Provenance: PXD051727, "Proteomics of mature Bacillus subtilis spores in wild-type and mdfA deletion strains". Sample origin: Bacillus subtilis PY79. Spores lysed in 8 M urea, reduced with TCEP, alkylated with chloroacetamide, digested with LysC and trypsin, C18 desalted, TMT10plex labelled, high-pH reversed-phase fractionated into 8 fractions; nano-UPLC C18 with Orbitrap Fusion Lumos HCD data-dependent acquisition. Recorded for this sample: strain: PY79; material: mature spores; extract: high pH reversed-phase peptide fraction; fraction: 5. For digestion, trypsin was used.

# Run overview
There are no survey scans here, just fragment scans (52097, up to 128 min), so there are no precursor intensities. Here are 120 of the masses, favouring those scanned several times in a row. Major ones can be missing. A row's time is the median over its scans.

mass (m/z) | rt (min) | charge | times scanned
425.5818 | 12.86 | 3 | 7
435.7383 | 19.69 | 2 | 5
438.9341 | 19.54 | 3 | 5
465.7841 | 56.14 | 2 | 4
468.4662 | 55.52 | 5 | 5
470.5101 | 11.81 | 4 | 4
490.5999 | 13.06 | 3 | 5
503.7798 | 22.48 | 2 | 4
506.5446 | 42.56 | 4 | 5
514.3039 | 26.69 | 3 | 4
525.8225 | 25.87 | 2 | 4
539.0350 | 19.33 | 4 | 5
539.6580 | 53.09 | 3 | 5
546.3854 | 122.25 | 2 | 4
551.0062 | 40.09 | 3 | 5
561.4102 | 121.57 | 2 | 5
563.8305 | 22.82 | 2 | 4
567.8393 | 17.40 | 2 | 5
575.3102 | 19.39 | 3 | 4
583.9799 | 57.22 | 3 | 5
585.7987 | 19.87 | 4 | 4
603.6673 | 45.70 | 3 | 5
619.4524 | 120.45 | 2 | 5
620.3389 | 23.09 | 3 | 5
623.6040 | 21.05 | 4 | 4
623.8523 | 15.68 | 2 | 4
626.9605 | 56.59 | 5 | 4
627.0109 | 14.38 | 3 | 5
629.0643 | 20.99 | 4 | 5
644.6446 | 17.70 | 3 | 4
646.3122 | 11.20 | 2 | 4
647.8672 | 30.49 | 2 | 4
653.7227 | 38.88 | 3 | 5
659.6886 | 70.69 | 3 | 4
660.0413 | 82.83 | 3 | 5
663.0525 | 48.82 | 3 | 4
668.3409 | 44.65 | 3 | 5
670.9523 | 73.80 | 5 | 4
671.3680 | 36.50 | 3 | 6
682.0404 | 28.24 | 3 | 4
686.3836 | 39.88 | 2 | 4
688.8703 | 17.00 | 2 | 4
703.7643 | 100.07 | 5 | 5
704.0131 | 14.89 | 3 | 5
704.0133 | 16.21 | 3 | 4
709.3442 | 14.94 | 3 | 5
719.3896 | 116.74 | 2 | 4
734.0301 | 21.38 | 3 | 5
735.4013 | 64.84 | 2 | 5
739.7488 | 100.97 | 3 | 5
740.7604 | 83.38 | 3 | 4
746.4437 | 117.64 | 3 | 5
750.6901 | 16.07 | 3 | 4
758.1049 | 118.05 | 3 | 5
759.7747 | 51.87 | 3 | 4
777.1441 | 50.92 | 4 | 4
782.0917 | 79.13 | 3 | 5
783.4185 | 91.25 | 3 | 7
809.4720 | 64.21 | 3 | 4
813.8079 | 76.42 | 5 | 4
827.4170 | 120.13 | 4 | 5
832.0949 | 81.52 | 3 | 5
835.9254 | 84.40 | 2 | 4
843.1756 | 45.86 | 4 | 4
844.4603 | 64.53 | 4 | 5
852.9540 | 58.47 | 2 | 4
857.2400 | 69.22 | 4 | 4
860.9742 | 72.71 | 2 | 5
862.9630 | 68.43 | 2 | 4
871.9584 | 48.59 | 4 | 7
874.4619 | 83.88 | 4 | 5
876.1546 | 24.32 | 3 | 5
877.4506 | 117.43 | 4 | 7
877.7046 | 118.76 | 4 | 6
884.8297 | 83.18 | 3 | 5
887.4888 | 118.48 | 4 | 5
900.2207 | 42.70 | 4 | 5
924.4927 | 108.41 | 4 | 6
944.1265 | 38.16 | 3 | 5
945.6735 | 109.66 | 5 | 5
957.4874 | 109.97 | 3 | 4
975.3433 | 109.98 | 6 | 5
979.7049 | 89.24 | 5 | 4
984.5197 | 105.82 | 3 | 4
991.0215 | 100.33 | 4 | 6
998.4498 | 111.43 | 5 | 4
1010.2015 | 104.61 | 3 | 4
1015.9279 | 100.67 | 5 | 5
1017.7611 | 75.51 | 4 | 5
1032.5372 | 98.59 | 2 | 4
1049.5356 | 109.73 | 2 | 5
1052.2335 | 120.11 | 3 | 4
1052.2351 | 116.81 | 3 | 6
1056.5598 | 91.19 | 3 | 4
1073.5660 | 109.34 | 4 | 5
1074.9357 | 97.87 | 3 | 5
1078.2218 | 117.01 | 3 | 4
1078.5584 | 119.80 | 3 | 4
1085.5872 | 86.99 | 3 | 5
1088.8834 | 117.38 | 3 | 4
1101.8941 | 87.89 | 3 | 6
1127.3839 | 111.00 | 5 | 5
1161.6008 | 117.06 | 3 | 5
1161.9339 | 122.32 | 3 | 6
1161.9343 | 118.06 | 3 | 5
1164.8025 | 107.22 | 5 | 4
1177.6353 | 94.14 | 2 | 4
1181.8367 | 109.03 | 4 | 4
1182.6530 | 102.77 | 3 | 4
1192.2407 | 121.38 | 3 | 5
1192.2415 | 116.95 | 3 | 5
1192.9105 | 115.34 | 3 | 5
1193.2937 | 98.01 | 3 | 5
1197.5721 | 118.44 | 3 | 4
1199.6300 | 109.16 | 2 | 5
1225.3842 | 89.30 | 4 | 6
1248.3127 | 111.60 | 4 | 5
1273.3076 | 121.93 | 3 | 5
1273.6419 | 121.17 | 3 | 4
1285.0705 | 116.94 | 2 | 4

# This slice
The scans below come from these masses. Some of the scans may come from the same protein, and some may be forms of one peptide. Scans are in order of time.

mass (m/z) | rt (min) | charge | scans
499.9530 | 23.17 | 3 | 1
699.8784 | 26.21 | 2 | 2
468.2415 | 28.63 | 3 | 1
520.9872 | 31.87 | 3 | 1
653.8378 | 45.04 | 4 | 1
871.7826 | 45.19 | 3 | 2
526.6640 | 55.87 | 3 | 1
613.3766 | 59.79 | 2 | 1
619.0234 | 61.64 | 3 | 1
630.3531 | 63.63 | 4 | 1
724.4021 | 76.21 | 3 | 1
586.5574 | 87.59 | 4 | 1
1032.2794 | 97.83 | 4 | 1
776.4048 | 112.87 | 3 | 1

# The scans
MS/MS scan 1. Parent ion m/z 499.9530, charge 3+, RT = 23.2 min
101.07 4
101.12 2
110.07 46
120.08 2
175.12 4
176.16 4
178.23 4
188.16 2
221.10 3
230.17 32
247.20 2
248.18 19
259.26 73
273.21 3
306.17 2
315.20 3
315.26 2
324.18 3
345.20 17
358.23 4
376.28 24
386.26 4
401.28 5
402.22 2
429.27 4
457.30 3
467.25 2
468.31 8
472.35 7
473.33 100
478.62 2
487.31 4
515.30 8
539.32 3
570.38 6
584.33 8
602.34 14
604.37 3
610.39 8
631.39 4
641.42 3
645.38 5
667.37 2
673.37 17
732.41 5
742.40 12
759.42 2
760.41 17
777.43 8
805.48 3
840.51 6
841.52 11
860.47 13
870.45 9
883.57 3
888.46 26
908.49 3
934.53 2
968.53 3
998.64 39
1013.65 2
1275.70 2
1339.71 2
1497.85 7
Assignments: 473.33 = y(2), 110.07 = H immonium, 230.17 = intact tag, 888.46 = b(7), 376.28 = y(1), 345.20 = b(1), 760.41 = b(6), 673.37 = b(5), 602.34 = b(4), 860.47 = a(7), 742.40 = b(6)-H2O, 870.45 = b(7)-H2O, 515.30 = b(3), 610.39 = y(3), 584.33 = b(4)-H2O, 1497.85 = precursor, 732.41 = a(6), 645.38 = a(5), 101.07 = Q immonium, 487.31 = a(3), 402.22 = b(2)
What it could be: {"(+229.16)-N(+0.98)GLSASQHPK(+229.16)": "99%"}

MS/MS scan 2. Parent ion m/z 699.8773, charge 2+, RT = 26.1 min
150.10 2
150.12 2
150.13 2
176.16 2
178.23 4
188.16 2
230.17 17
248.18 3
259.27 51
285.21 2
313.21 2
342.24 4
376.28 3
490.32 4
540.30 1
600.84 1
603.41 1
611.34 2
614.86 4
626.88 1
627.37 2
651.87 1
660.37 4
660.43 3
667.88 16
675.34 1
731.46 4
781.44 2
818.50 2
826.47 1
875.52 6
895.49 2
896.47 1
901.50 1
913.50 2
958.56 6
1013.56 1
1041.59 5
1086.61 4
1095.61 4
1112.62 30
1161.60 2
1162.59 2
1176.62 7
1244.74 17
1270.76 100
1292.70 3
Assignments: 230.17 = intact tag, 667.88 = precursor-CH4SO(2+), 875.52 = y(7), 958.56 = y(8)-CH4SO, 490.32 = y(2), 731.46 = y(5), 376.28 = y(1), 660.43 = y(4), 818.50 = y(6), 603.41 = y(3), 675.34 = b(5)-CH4SO
What it could be: {"(+229.16)-M(+15.99)M(+15.99)GSAGLNK(+229.16)": "90%"}

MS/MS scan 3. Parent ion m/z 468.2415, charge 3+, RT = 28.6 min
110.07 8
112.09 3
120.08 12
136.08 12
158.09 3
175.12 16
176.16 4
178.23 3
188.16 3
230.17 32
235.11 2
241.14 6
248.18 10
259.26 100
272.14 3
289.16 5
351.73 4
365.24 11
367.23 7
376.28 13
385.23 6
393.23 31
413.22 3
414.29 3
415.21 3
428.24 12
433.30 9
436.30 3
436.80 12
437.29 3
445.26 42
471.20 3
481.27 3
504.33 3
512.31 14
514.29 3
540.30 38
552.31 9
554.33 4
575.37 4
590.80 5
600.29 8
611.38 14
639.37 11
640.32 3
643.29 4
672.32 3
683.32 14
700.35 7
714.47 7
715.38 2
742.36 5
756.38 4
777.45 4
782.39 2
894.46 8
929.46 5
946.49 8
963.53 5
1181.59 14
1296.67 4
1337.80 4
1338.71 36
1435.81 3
Assignments: 445.26 = y(3), 540.30 = b(2), 230.17 = intact tag, 393.23 = b(1), 175.12 = y(1), 611.38 = a(3), 512.31 = a(2), 120.08 = F immonium, 428.24 = y(3)-NH3, 136.08 = Y immonium, 365.24 = a(1), 639.37 = b(3), 600.29 = y(5)-NH3, 894.46 = b(6)-CH4SO, 946.49 = y(8)-CH4SO, 700.35 = y(6)-CH4SO, 272.14 = y(4)-NH3(2+), 112.09 = R-NH3 immonium, 158.09 = y(1)-NH3
What it could be: {"(+229.16)-YFVM(+15.99)GDNRR": "95%"}

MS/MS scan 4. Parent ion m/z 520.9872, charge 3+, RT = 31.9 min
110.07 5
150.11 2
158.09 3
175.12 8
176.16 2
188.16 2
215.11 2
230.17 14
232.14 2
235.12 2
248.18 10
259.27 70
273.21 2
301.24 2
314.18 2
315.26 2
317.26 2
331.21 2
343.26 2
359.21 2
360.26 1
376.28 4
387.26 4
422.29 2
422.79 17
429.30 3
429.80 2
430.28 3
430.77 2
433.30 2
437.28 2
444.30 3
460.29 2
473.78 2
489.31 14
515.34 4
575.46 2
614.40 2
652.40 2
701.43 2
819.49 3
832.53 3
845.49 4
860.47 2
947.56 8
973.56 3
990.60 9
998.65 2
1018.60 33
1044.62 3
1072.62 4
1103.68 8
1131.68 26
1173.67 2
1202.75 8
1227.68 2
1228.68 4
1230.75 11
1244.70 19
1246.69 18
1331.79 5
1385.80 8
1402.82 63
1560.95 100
Assignments: 1560.95 = precursor, 1018.60 = b(6), 1131.68 = b(7), 230.17 = intact tag, 1230.75 = b(8), 990.60 = a(6), 175.12 = y(1), 1103.68 = a(7), 947.56 = b(5), 1202.75 = y(10), 845.49 = y(9), 430.28 = y(4), 158.09 = y(1)-NH3, 359.21 = b(1), 430.77 = b(4)(2+), 701.43 = y(7), 215.11 = y(2)-NH3, 314.18 = y(3)-NH3, 614.40 = y(6), 331.21 = y(3), 232.14 = y(2)
What it could be: {"(+229.16)-EK(+229.16)GSSAIVVGR": "99%"}

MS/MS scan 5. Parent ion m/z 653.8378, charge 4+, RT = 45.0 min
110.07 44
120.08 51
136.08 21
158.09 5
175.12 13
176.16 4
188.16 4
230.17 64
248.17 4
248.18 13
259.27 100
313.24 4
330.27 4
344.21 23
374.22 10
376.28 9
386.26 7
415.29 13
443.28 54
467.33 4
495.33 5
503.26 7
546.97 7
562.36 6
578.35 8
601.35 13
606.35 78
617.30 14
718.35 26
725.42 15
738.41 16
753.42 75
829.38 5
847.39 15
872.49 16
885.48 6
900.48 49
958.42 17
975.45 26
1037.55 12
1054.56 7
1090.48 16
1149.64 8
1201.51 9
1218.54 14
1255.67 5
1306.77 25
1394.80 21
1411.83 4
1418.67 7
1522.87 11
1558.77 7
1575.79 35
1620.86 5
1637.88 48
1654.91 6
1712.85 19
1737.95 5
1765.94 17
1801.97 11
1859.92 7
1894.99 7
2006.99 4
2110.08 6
Assignments: 606.35 = b(3), 753.42 = b(4), 230.17 = intact tag, 443.28 = b(2), 120.08 = F immonium, 900.48 = b(5), 1637.88 = b(9), 110.07 = H immonium, 1575.79 = y(11), 718.35 = y(6), 975.45 = y(8), 344.21 = b(1), 136.08 = Y immonium, 1394.80 = b(7), 1712.85 = y(12), 958.42 = y(8)-NH3, 1765.94 = b(10), 738.41 = internal HK(+229.16)QD, 1090.48 = y(9), 872.49 = a(5), 847.39 = y(7), 725.42 = a(4), 1218.54 = y(10), 617.30 = y(5), 415.29 = a(2), 601.35 = internal K(+229.16)QD, 175.12 = y(1), 1037.55 = b(6), 1522.87 = b(8), 374.22 = y(3), 1201.51 = y(10)-NH3, 578.35 = a(3), 1894.99 = b(11), 503.26 = y(4), 1859.92 = y(13), 1558.77 = y(11)-NH3, 2110.08 = b(13), 1737.95 = a(10), 1620.86 = b(9)-NH3, 495.33 = internal HK(+229.16), 158.09 = y(1)-NH3, 829.38 = y(7)-H2O, 467.33 = internal HK(+229.16)-CO, 2006.99 = y(14)
What it could be: {"(+229.16)-NVYFFHK(+229.16)QDQETNEQAR": "99%"}

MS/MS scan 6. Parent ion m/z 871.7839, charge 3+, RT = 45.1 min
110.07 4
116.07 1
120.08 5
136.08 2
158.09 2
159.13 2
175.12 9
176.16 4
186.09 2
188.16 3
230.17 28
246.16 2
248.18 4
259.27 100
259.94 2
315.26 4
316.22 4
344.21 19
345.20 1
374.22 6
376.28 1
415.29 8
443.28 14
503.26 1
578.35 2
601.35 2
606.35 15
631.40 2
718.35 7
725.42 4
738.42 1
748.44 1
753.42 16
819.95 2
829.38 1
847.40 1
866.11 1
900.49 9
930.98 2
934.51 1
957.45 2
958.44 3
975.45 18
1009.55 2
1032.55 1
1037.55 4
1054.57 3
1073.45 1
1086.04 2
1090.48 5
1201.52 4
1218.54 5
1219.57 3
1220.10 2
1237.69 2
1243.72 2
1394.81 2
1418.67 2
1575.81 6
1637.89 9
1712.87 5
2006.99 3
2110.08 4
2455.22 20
Assignments: 230.17 = intact tag, 344.21 = b(1), 975.45 = y(8), 753.42 = b(4), 606.35 = b(3), 443.28 = b(2), 900.49 = b(5), 1637.89 = b(9), 175.12 = y(1), 415.29 = a(2), 718.35 = y(6), 1575.81 = y(11), 374.22 = y(3), 1090.48 = y(9), 1712.87 = y(12), 1218.54 = y(10), 120.08 = F immonium, 110.07 = H immonium, 1201.52 = y(10)-NH3, 316.22 = a(1), 1037.55 = b(6), 725.42 = a(4), 2110.08 = b(13), 958.44 = y(8)-NH3, 2006.99 = y(14), 1009.55 = a(6), 1394.81 = b(7), 158.09 = y(1)-NH3, 136.08 = Y immonium, 578.35 = a(3), 957.45 = y(8)-H2O, 246.16 = y(2), 847.40 = y(7), 1073.45 = y(9)-NH3, 738.42 = internal HK(+229.16)QD, 829.38 = y(7)-H2O, 503.26 = y(4)
What it could be: {"(+229.16)-NVYFFHK(+229.16)QDQETNEQAR isolated at M+1": "99%"}

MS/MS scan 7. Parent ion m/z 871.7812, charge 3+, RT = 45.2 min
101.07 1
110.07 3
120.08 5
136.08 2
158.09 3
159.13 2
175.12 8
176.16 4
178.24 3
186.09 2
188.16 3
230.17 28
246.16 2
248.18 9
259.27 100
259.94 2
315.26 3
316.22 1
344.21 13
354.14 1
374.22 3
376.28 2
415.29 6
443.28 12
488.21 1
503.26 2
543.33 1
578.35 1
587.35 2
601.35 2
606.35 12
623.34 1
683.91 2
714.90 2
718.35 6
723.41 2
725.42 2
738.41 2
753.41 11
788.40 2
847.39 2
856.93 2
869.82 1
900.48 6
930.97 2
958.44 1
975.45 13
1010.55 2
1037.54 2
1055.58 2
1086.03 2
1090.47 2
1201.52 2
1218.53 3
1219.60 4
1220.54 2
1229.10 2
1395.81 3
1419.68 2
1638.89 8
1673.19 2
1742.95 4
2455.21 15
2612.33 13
Assignments: 230.17 = intact tag, 344.21 = b(1), 2612.33 = precursor, 975.45 = y(8), 606.35 = b(3), 443.28 = b(2), 753.41 = b(4), 175.12 = y(1), 415.29 = a(2), 900.48 = b(5), 718.35 = y(6), 120.08 = F immonium, 110.07 = H immonium, 374.22 = y(3), 1218.53 = y(10), 158.09 = y(1)-NH3, 1090.47 = y(9), 725.42 = a(4), 738.41 = internal HK(+229.16)QD, 246.16 = y(2), 601.35 = internal K(+229.16)QD, 136.08 = Y immonium, 503.26 = y(4), 856.93 = y(12)(2+), 788.40 = y(11)(2+), 847.39 = y(7), 1037.54 = b(6), 1201.52 = y(10)-NH3, 101.07 = Q immonium, 578.35 = a(3), 316.22 = a(1)
What it could be: {"(+229.16)-NVYFFHK(+229.16)QDQETNEQAR isolated at M+1": "99%"}

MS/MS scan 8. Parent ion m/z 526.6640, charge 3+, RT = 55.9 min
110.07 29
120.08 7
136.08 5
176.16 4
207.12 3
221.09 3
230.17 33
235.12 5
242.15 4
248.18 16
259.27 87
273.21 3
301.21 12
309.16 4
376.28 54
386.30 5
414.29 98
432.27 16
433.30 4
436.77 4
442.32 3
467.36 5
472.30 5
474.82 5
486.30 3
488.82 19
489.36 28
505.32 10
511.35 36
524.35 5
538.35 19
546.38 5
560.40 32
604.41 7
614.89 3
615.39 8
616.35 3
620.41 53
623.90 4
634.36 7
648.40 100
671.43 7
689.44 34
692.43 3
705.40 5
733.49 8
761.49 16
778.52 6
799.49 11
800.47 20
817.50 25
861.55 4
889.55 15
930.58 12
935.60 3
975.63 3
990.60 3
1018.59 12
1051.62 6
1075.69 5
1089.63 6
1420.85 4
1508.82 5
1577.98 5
Assignments: 648.40 = b(4), 414.29 = b(2), 376.28 = y(1), 620.41 = a(4), 511.35 = b(3), 689.44 = y(4), 230.17 = intact tag, 560.40 = y(3), 110.07 = H immonium, 489.36 = y(2), 817.50 = y(5), 800.47 = y(5)-NH3, 761.49 = b(5), 889.55 = b(6), 301.21 = b(1), 930.58 = y(6), 1018.59 = b(7), 799.49 = y(5)-H2O, 733.49 = a(5), 671.43 = y(4)-H2O, 1089.63 = b(8), 235.12 = internal PH, 386.30 = a(2), 1577.98 = precursor, 436.77 = b(6)-NH3(2+), 861.55 = a(6), 242.15 = internal LQ, 273.21 = a(1), 990.60 = a(7), 207.12 = internal PH-CO
What it could be: {"(+229.16)-ALPHLQEALK(+229.16)": "99%"}

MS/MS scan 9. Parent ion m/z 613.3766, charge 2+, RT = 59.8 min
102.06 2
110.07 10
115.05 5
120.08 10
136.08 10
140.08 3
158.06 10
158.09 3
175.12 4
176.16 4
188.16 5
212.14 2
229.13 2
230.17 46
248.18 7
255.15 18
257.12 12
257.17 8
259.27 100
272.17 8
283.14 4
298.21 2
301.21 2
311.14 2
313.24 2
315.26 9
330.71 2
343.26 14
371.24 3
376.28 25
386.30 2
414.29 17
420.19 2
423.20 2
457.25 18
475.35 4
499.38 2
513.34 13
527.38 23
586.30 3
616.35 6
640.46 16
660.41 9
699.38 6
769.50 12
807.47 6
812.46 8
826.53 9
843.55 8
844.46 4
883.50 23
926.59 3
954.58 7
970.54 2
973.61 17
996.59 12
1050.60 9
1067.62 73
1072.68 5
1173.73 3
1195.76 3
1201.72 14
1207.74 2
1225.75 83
Assignments: 1225.75 = precursor, 230.17 = intact tag, 883.50 = y(8), 527.38 = b(3), 457.25 = y(4), 255.15 = y(2)-NH3, 414.29 = b(2), 640.46 = b(4), 343.26 = b(1), 769.50 = b(5), 315.26 = a(1), 826.53 = b(6), 812.46 = y(7), 272.17 = y(2), 954.58 = b(7), 699.38 = y(6), 175.12 = y(1), 586.30 = y(5), 926.59 = a(7), 158.09 = y(1)-NH3, 102.06 = E immonium, 499.38 = a(3), 386.30 = a(2), 229.13 = y(4)(2+), 298.21 = internal ALL
What it could be: {"(+229.16)-LALLEGQPR": "99%"}

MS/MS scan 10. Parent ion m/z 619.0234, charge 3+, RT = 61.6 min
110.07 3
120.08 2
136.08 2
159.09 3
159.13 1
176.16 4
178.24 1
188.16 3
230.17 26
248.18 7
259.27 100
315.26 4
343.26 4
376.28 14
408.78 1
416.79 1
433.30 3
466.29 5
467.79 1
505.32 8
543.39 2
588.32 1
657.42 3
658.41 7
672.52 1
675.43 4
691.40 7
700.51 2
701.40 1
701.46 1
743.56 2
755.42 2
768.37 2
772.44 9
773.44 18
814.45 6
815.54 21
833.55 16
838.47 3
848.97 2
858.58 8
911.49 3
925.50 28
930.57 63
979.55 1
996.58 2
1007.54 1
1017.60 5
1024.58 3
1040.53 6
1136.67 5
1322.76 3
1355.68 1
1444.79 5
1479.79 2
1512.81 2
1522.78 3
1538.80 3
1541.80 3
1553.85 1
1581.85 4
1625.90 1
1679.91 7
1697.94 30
Assignments: 930.57 = b(4), 925.50 = y(5), 230.17 = intact tag, 815.54 = b(3), 376.28 = y(1), 505.32 = y(2), 691.40 = y(3), 1040.53 = y(6), 1017.60 = b(5), 343.26 = b(1), 315.26 = a(1), 838.47 = y(4), 159.09 = W immonium, 120.08 = F immonium, 1479.79 = b(8), 700.51 = b(2), 1512.81 = y(8), 588.32 = internal K(+229.16)DN(+0.98), 672.52 = a(2)
What it could be: {"(+229.16)-LK(+229.16)DN(+0.98)SFWEK(+229.16)": "99%"}

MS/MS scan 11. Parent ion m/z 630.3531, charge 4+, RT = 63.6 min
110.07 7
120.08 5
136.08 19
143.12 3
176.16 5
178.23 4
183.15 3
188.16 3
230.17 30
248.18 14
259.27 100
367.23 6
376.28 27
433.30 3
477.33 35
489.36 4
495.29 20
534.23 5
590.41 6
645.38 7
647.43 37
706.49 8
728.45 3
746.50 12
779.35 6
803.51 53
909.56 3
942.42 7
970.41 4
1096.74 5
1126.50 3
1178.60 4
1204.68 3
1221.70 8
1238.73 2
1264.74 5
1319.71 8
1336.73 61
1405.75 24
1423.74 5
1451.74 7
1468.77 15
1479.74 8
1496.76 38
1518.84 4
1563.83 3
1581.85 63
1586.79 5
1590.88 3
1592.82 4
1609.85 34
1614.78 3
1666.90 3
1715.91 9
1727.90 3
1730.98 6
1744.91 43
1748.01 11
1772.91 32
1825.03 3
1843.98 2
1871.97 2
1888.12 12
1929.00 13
Assignments: 1581.85 = a(9), 1336.73 = b(7), 803.51 = b(3), 1744.91 = a(10), 1496.76 = b(8), 647.43 = y(4), 477.33 = y(2), 1609.85 = b(9), 1772.91 = b(10), 230.17 = intact tag, 376.28 = y(1), 136.08 = Y immonium, 1468.77 = a(8), 1929.00 = b(12), 746.50 = y(5), 1715.91 = y(12), 1479.74 = b(8)-NH3, 1319.71 = b(7)-NH3, 1221.70 = b(6), 590.41 = y(3), 534.23 = internal N(+0.98)FRD, 120.08 = F immonium, 1592.82 = b(9)-NH3, 1204.68 = b(6)-NH3, 909.56 = y(6), 1843.98 = a(11), 1871.97 = b(11)
What it could be: {"(+229.16)-K(+229.16)TN(+0.98)FRDDC(+57.02)LYVGITK(+229.16)": "98%"}

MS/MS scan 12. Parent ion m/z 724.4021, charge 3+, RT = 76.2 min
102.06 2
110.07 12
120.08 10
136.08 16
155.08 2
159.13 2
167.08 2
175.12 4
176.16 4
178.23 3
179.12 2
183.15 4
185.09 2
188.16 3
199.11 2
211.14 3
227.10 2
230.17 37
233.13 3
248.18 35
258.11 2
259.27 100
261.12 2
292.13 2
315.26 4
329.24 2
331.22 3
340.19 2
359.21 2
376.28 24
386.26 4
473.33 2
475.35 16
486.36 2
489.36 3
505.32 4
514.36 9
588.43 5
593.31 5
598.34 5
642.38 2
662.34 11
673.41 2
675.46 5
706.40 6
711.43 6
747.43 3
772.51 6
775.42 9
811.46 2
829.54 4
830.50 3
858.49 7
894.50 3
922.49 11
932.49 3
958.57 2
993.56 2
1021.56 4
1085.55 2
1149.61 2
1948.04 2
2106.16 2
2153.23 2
Assignments: 230.17 = intact tag, 376.28 = y(1), 475.35 = y(2), 136.08 = Y immonium, 662.34 = b(4), 922.49 = b(6), 120.08 = F immonium, 775.42 = b(5), 858.49 = b(6)-CH4SO, 772.51 = y(5), 711.43 = b(5)-CH4SO, 588.43 = y(3), 598.34 = b(4)-CH4SO, 675.46 = y(4), 386.26 = b(2), 829.54 = y(6), 1021.56 = b(7)-CH4SO, 894.50 = a(6), 747.43 = a(5), 1149.61 = b(8)-CH4SO, 102.06 = E immonium, 329.24 = b(1), 958.57 = y(7), 1085.55 = b(7)
What it could be: {"(+229.16)-VGM(+15.99)ELFYQEGPSIVK(+229.16)": "99%"}

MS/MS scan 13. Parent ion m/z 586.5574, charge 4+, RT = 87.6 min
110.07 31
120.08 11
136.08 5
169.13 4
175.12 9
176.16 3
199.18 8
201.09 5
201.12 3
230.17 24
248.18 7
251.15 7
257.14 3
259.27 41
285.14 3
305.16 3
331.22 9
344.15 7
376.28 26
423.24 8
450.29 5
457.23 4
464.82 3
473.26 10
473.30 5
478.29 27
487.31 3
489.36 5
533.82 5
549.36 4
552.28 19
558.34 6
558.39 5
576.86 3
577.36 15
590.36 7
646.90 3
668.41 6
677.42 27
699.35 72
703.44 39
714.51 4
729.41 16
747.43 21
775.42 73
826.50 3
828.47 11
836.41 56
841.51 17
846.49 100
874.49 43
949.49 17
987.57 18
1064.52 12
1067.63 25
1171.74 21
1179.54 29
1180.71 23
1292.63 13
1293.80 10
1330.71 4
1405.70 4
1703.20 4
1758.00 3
Assignments: 775.42 = b(5)-CH4SO, 699.35 = y(5), 836.41 = y(6), 874.49 = b(6)-CH4SO, 110.07 = H immonium, 1179.54 = y(9), 478.29 = b(2), 230.17 = intact tag, 552.28 = y(4), 987.57 = b(7)-CH4SO, 949.49 = y(7), 577.36 = b(3), 1292.63 = y(10), 1064.52 = y(8), 120.08 = F immonium, 175.12 = y(1), 331.22 = b(1), 423.24 = y(3), 344.15 = internal IDD, 450.29 = a(2), 1330.71 = b(10)-CH4SO, 457.23 = internal LIDD, 549.36 = a(3), 305.16 = y(2)-NH3
What it could be: {"(+229.16)-TFVM(+15.99)DVLIDDLHFETFR": "90%"}

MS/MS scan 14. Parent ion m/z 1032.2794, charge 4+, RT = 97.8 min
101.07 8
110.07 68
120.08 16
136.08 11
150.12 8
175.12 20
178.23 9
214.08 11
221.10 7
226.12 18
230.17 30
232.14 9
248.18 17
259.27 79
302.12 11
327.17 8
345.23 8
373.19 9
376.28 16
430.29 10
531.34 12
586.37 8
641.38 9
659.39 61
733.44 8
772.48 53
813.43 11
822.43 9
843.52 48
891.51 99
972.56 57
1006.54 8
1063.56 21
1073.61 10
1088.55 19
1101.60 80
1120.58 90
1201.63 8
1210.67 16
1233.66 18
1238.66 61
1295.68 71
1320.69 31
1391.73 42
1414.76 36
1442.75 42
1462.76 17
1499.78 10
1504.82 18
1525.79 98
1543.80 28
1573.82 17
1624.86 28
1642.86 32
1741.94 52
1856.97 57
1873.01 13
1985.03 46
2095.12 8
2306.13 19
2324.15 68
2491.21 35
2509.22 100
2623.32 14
Assignments: 2509.22 = b(21), 891.51 = y(8), 1525.79 = b(12)-H2O, 1120.58 = y(11), 1101.60 = b(8), 1295.68 = b(10), 110.07 = H immonium, 2324.15 = b(19), 1238.66 = b(9), 659.39 = b(4), 972.56 = b(7), 1856.97 = b(15), 772.48 = b(5), 1741.94 = b(14), 843.52 = b(6), 1985.03 = b(16), 1442.75 = b(11), 1391.73 = y(14), 1414.76 = a(11), 2491.21 = b(21)-H2O, 1642.86 = b(13), 1320.69 = y(13), 230.17 = intact tag, 1543.80 = b(12), 1624.86 = b(13)-H2O, 1063.56 = y(10), 175.12 = y(1), 2306.13 = b(19)-H2O, 1233.66 = y(12), 1504.82 = y(15), 1210.67 = a(9), 120.08 = F immonium, 531.34 = b(3), 430.29 = b(2), 1073.61 = a(8), 641.38 = b(4)-H2O, 1006.54 = y(9), 733.44 = y(6), 586.37 = y(5), 345.23 = y(3), 101.07 = Q immonium
What it could be: {"(+229.16)-SLTQLAEEHGFTVVN(+0.98)QHSDANIIASIGGDGTFLQAVR": "55%", "(+229.16)-SLTQLAEEHGFTVVNQHSDAN(+0.98)IIASIGGDGTFLQAVR": "20%", "(+229.16)-SLTQLAEEHGFTVVNQ(+0.98)HSDANIIASIGGDGTFLQAVR": "10%"}
Localization is not certain.

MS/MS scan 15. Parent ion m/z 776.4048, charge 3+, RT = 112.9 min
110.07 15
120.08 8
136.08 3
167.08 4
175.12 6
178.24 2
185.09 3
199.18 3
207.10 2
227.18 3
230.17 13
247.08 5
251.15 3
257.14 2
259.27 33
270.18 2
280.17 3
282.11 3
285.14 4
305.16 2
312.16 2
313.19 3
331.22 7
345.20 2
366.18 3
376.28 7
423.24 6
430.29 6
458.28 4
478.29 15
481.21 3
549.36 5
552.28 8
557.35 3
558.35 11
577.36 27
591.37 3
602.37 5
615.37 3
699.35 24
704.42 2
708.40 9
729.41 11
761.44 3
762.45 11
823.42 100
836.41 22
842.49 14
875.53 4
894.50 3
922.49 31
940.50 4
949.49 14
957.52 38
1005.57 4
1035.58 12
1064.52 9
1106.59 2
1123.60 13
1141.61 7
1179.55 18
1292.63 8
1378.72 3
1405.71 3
Compared with scan 13, the neutral mass is about 16.01 Da lighter. Shared peaks include scan 13's y(3), y(4), y(5), y(6), y(7), y(8), y(9) and y(10).
Assignments: 823.42 = b(5), 922.49 = b(6), 577.36 = b(3), 699.35 = y(5), 836.41 = y(6), 1179.55 = y(9), 478.29 = b(2), 110.07 = H immonium, 949.49 = y(7), 230.17 = intact tag, 1035.58 = b(7), 1064.52 = y(8), 708.40 = b(4), 1292.63 = y(10), 552.28 = y(4), 120.08 = F immonium, 331.22 = b(1), 423.24 = y(3), 175.12 = y(1), 247.08 = internal MD, 549.36 = a(3), 285.14 = internal HF, 199.18 = internal LI-CO, 1378.72 = b(10), 894.50 = a(6), 1405.71 = y(11), 251.15 = internal LH, 481.21 = internal DDLH, 227.18 = internal LI, 366.18 = internal DLH, 257.14 = internal HF-CO, 305.16 = y(2)-NH3
What it could be: {"(+229.16)-TFVMDVLIDDLHFETFR": "99%"}

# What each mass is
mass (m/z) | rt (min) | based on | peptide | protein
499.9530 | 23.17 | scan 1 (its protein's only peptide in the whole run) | (+229.16)-N(+0.98)GLSASQHPK(+229.16) | yobN (rests on one peptide)
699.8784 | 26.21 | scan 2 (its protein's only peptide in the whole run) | (+229.16)-M(+15.99)M(+15.99)GSAGLNK(+229.16) | ywdI (rests on one peptide)
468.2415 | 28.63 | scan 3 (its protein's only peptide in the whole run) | (+229.16)-YFVM(+15.99)GDNRR | sipS (rests on one peptide)
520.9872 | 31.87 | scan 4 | (+229.16)-EK(+229.16)GSSAIVVGR | pyrF
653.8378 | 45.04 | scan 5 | (+229.16)-NVYFFHK(+229.16)QDQETNEQAR | nadK2
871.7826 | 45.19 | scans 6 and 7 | (+229.16)-NVYFFHK(+229.16)QDQETNEQAR isolated at M+1 | nadK2
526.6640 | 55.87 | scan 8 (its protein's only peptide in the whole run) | (+229.16)-ALPHLQEALK(+229.16) | rapE (rests on one peptide)
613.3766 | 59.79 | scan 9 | (+229.16)-LALLEGQPR | rapB
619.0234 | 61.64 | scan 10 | (+229.16)-LK(+229.16)DN(+0.98)SFWEK(+229.16) | nadK2
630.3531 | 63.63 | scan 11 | (+229.16)-K(+229.16)TN(+0.98)FRDDC(+57.02)LYVGITK(+229.16) | nadK2
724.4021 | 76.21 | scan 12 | (+229.16)-VGM(+15.99)ELFYQEGPSIVK(+229.16) | pyrF
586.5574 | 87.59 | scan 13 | (+229.16)-TFVM(+15.99)DVLIDDLHFETFR | nadK2
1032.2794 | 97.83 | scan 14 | (+229.16)-SLTQLAEEHGFTVVN(+0.98)QHSDANIIASIGGDGTFLQAVR (site uncertain) | nadK2
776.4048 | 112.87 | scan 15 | (+229.16)-TFVMDVLIDDLHFETFR | nadK2

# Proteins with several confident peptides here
- Scans 4 and 12: 2 peptides of Orotidine 5'-phosphate decarboxylase (pyrF, P25971). These scans cover residues 34-48 and 205-215 of its 239 residues.
- Scans 5, 6, 7, 10, 11, 13, 14 and 15: 5 peptides of NAD kinase 2 (nadK2, O34934). These scans cover residues 7-75, 135-151 and 253-261 of its 267 residues.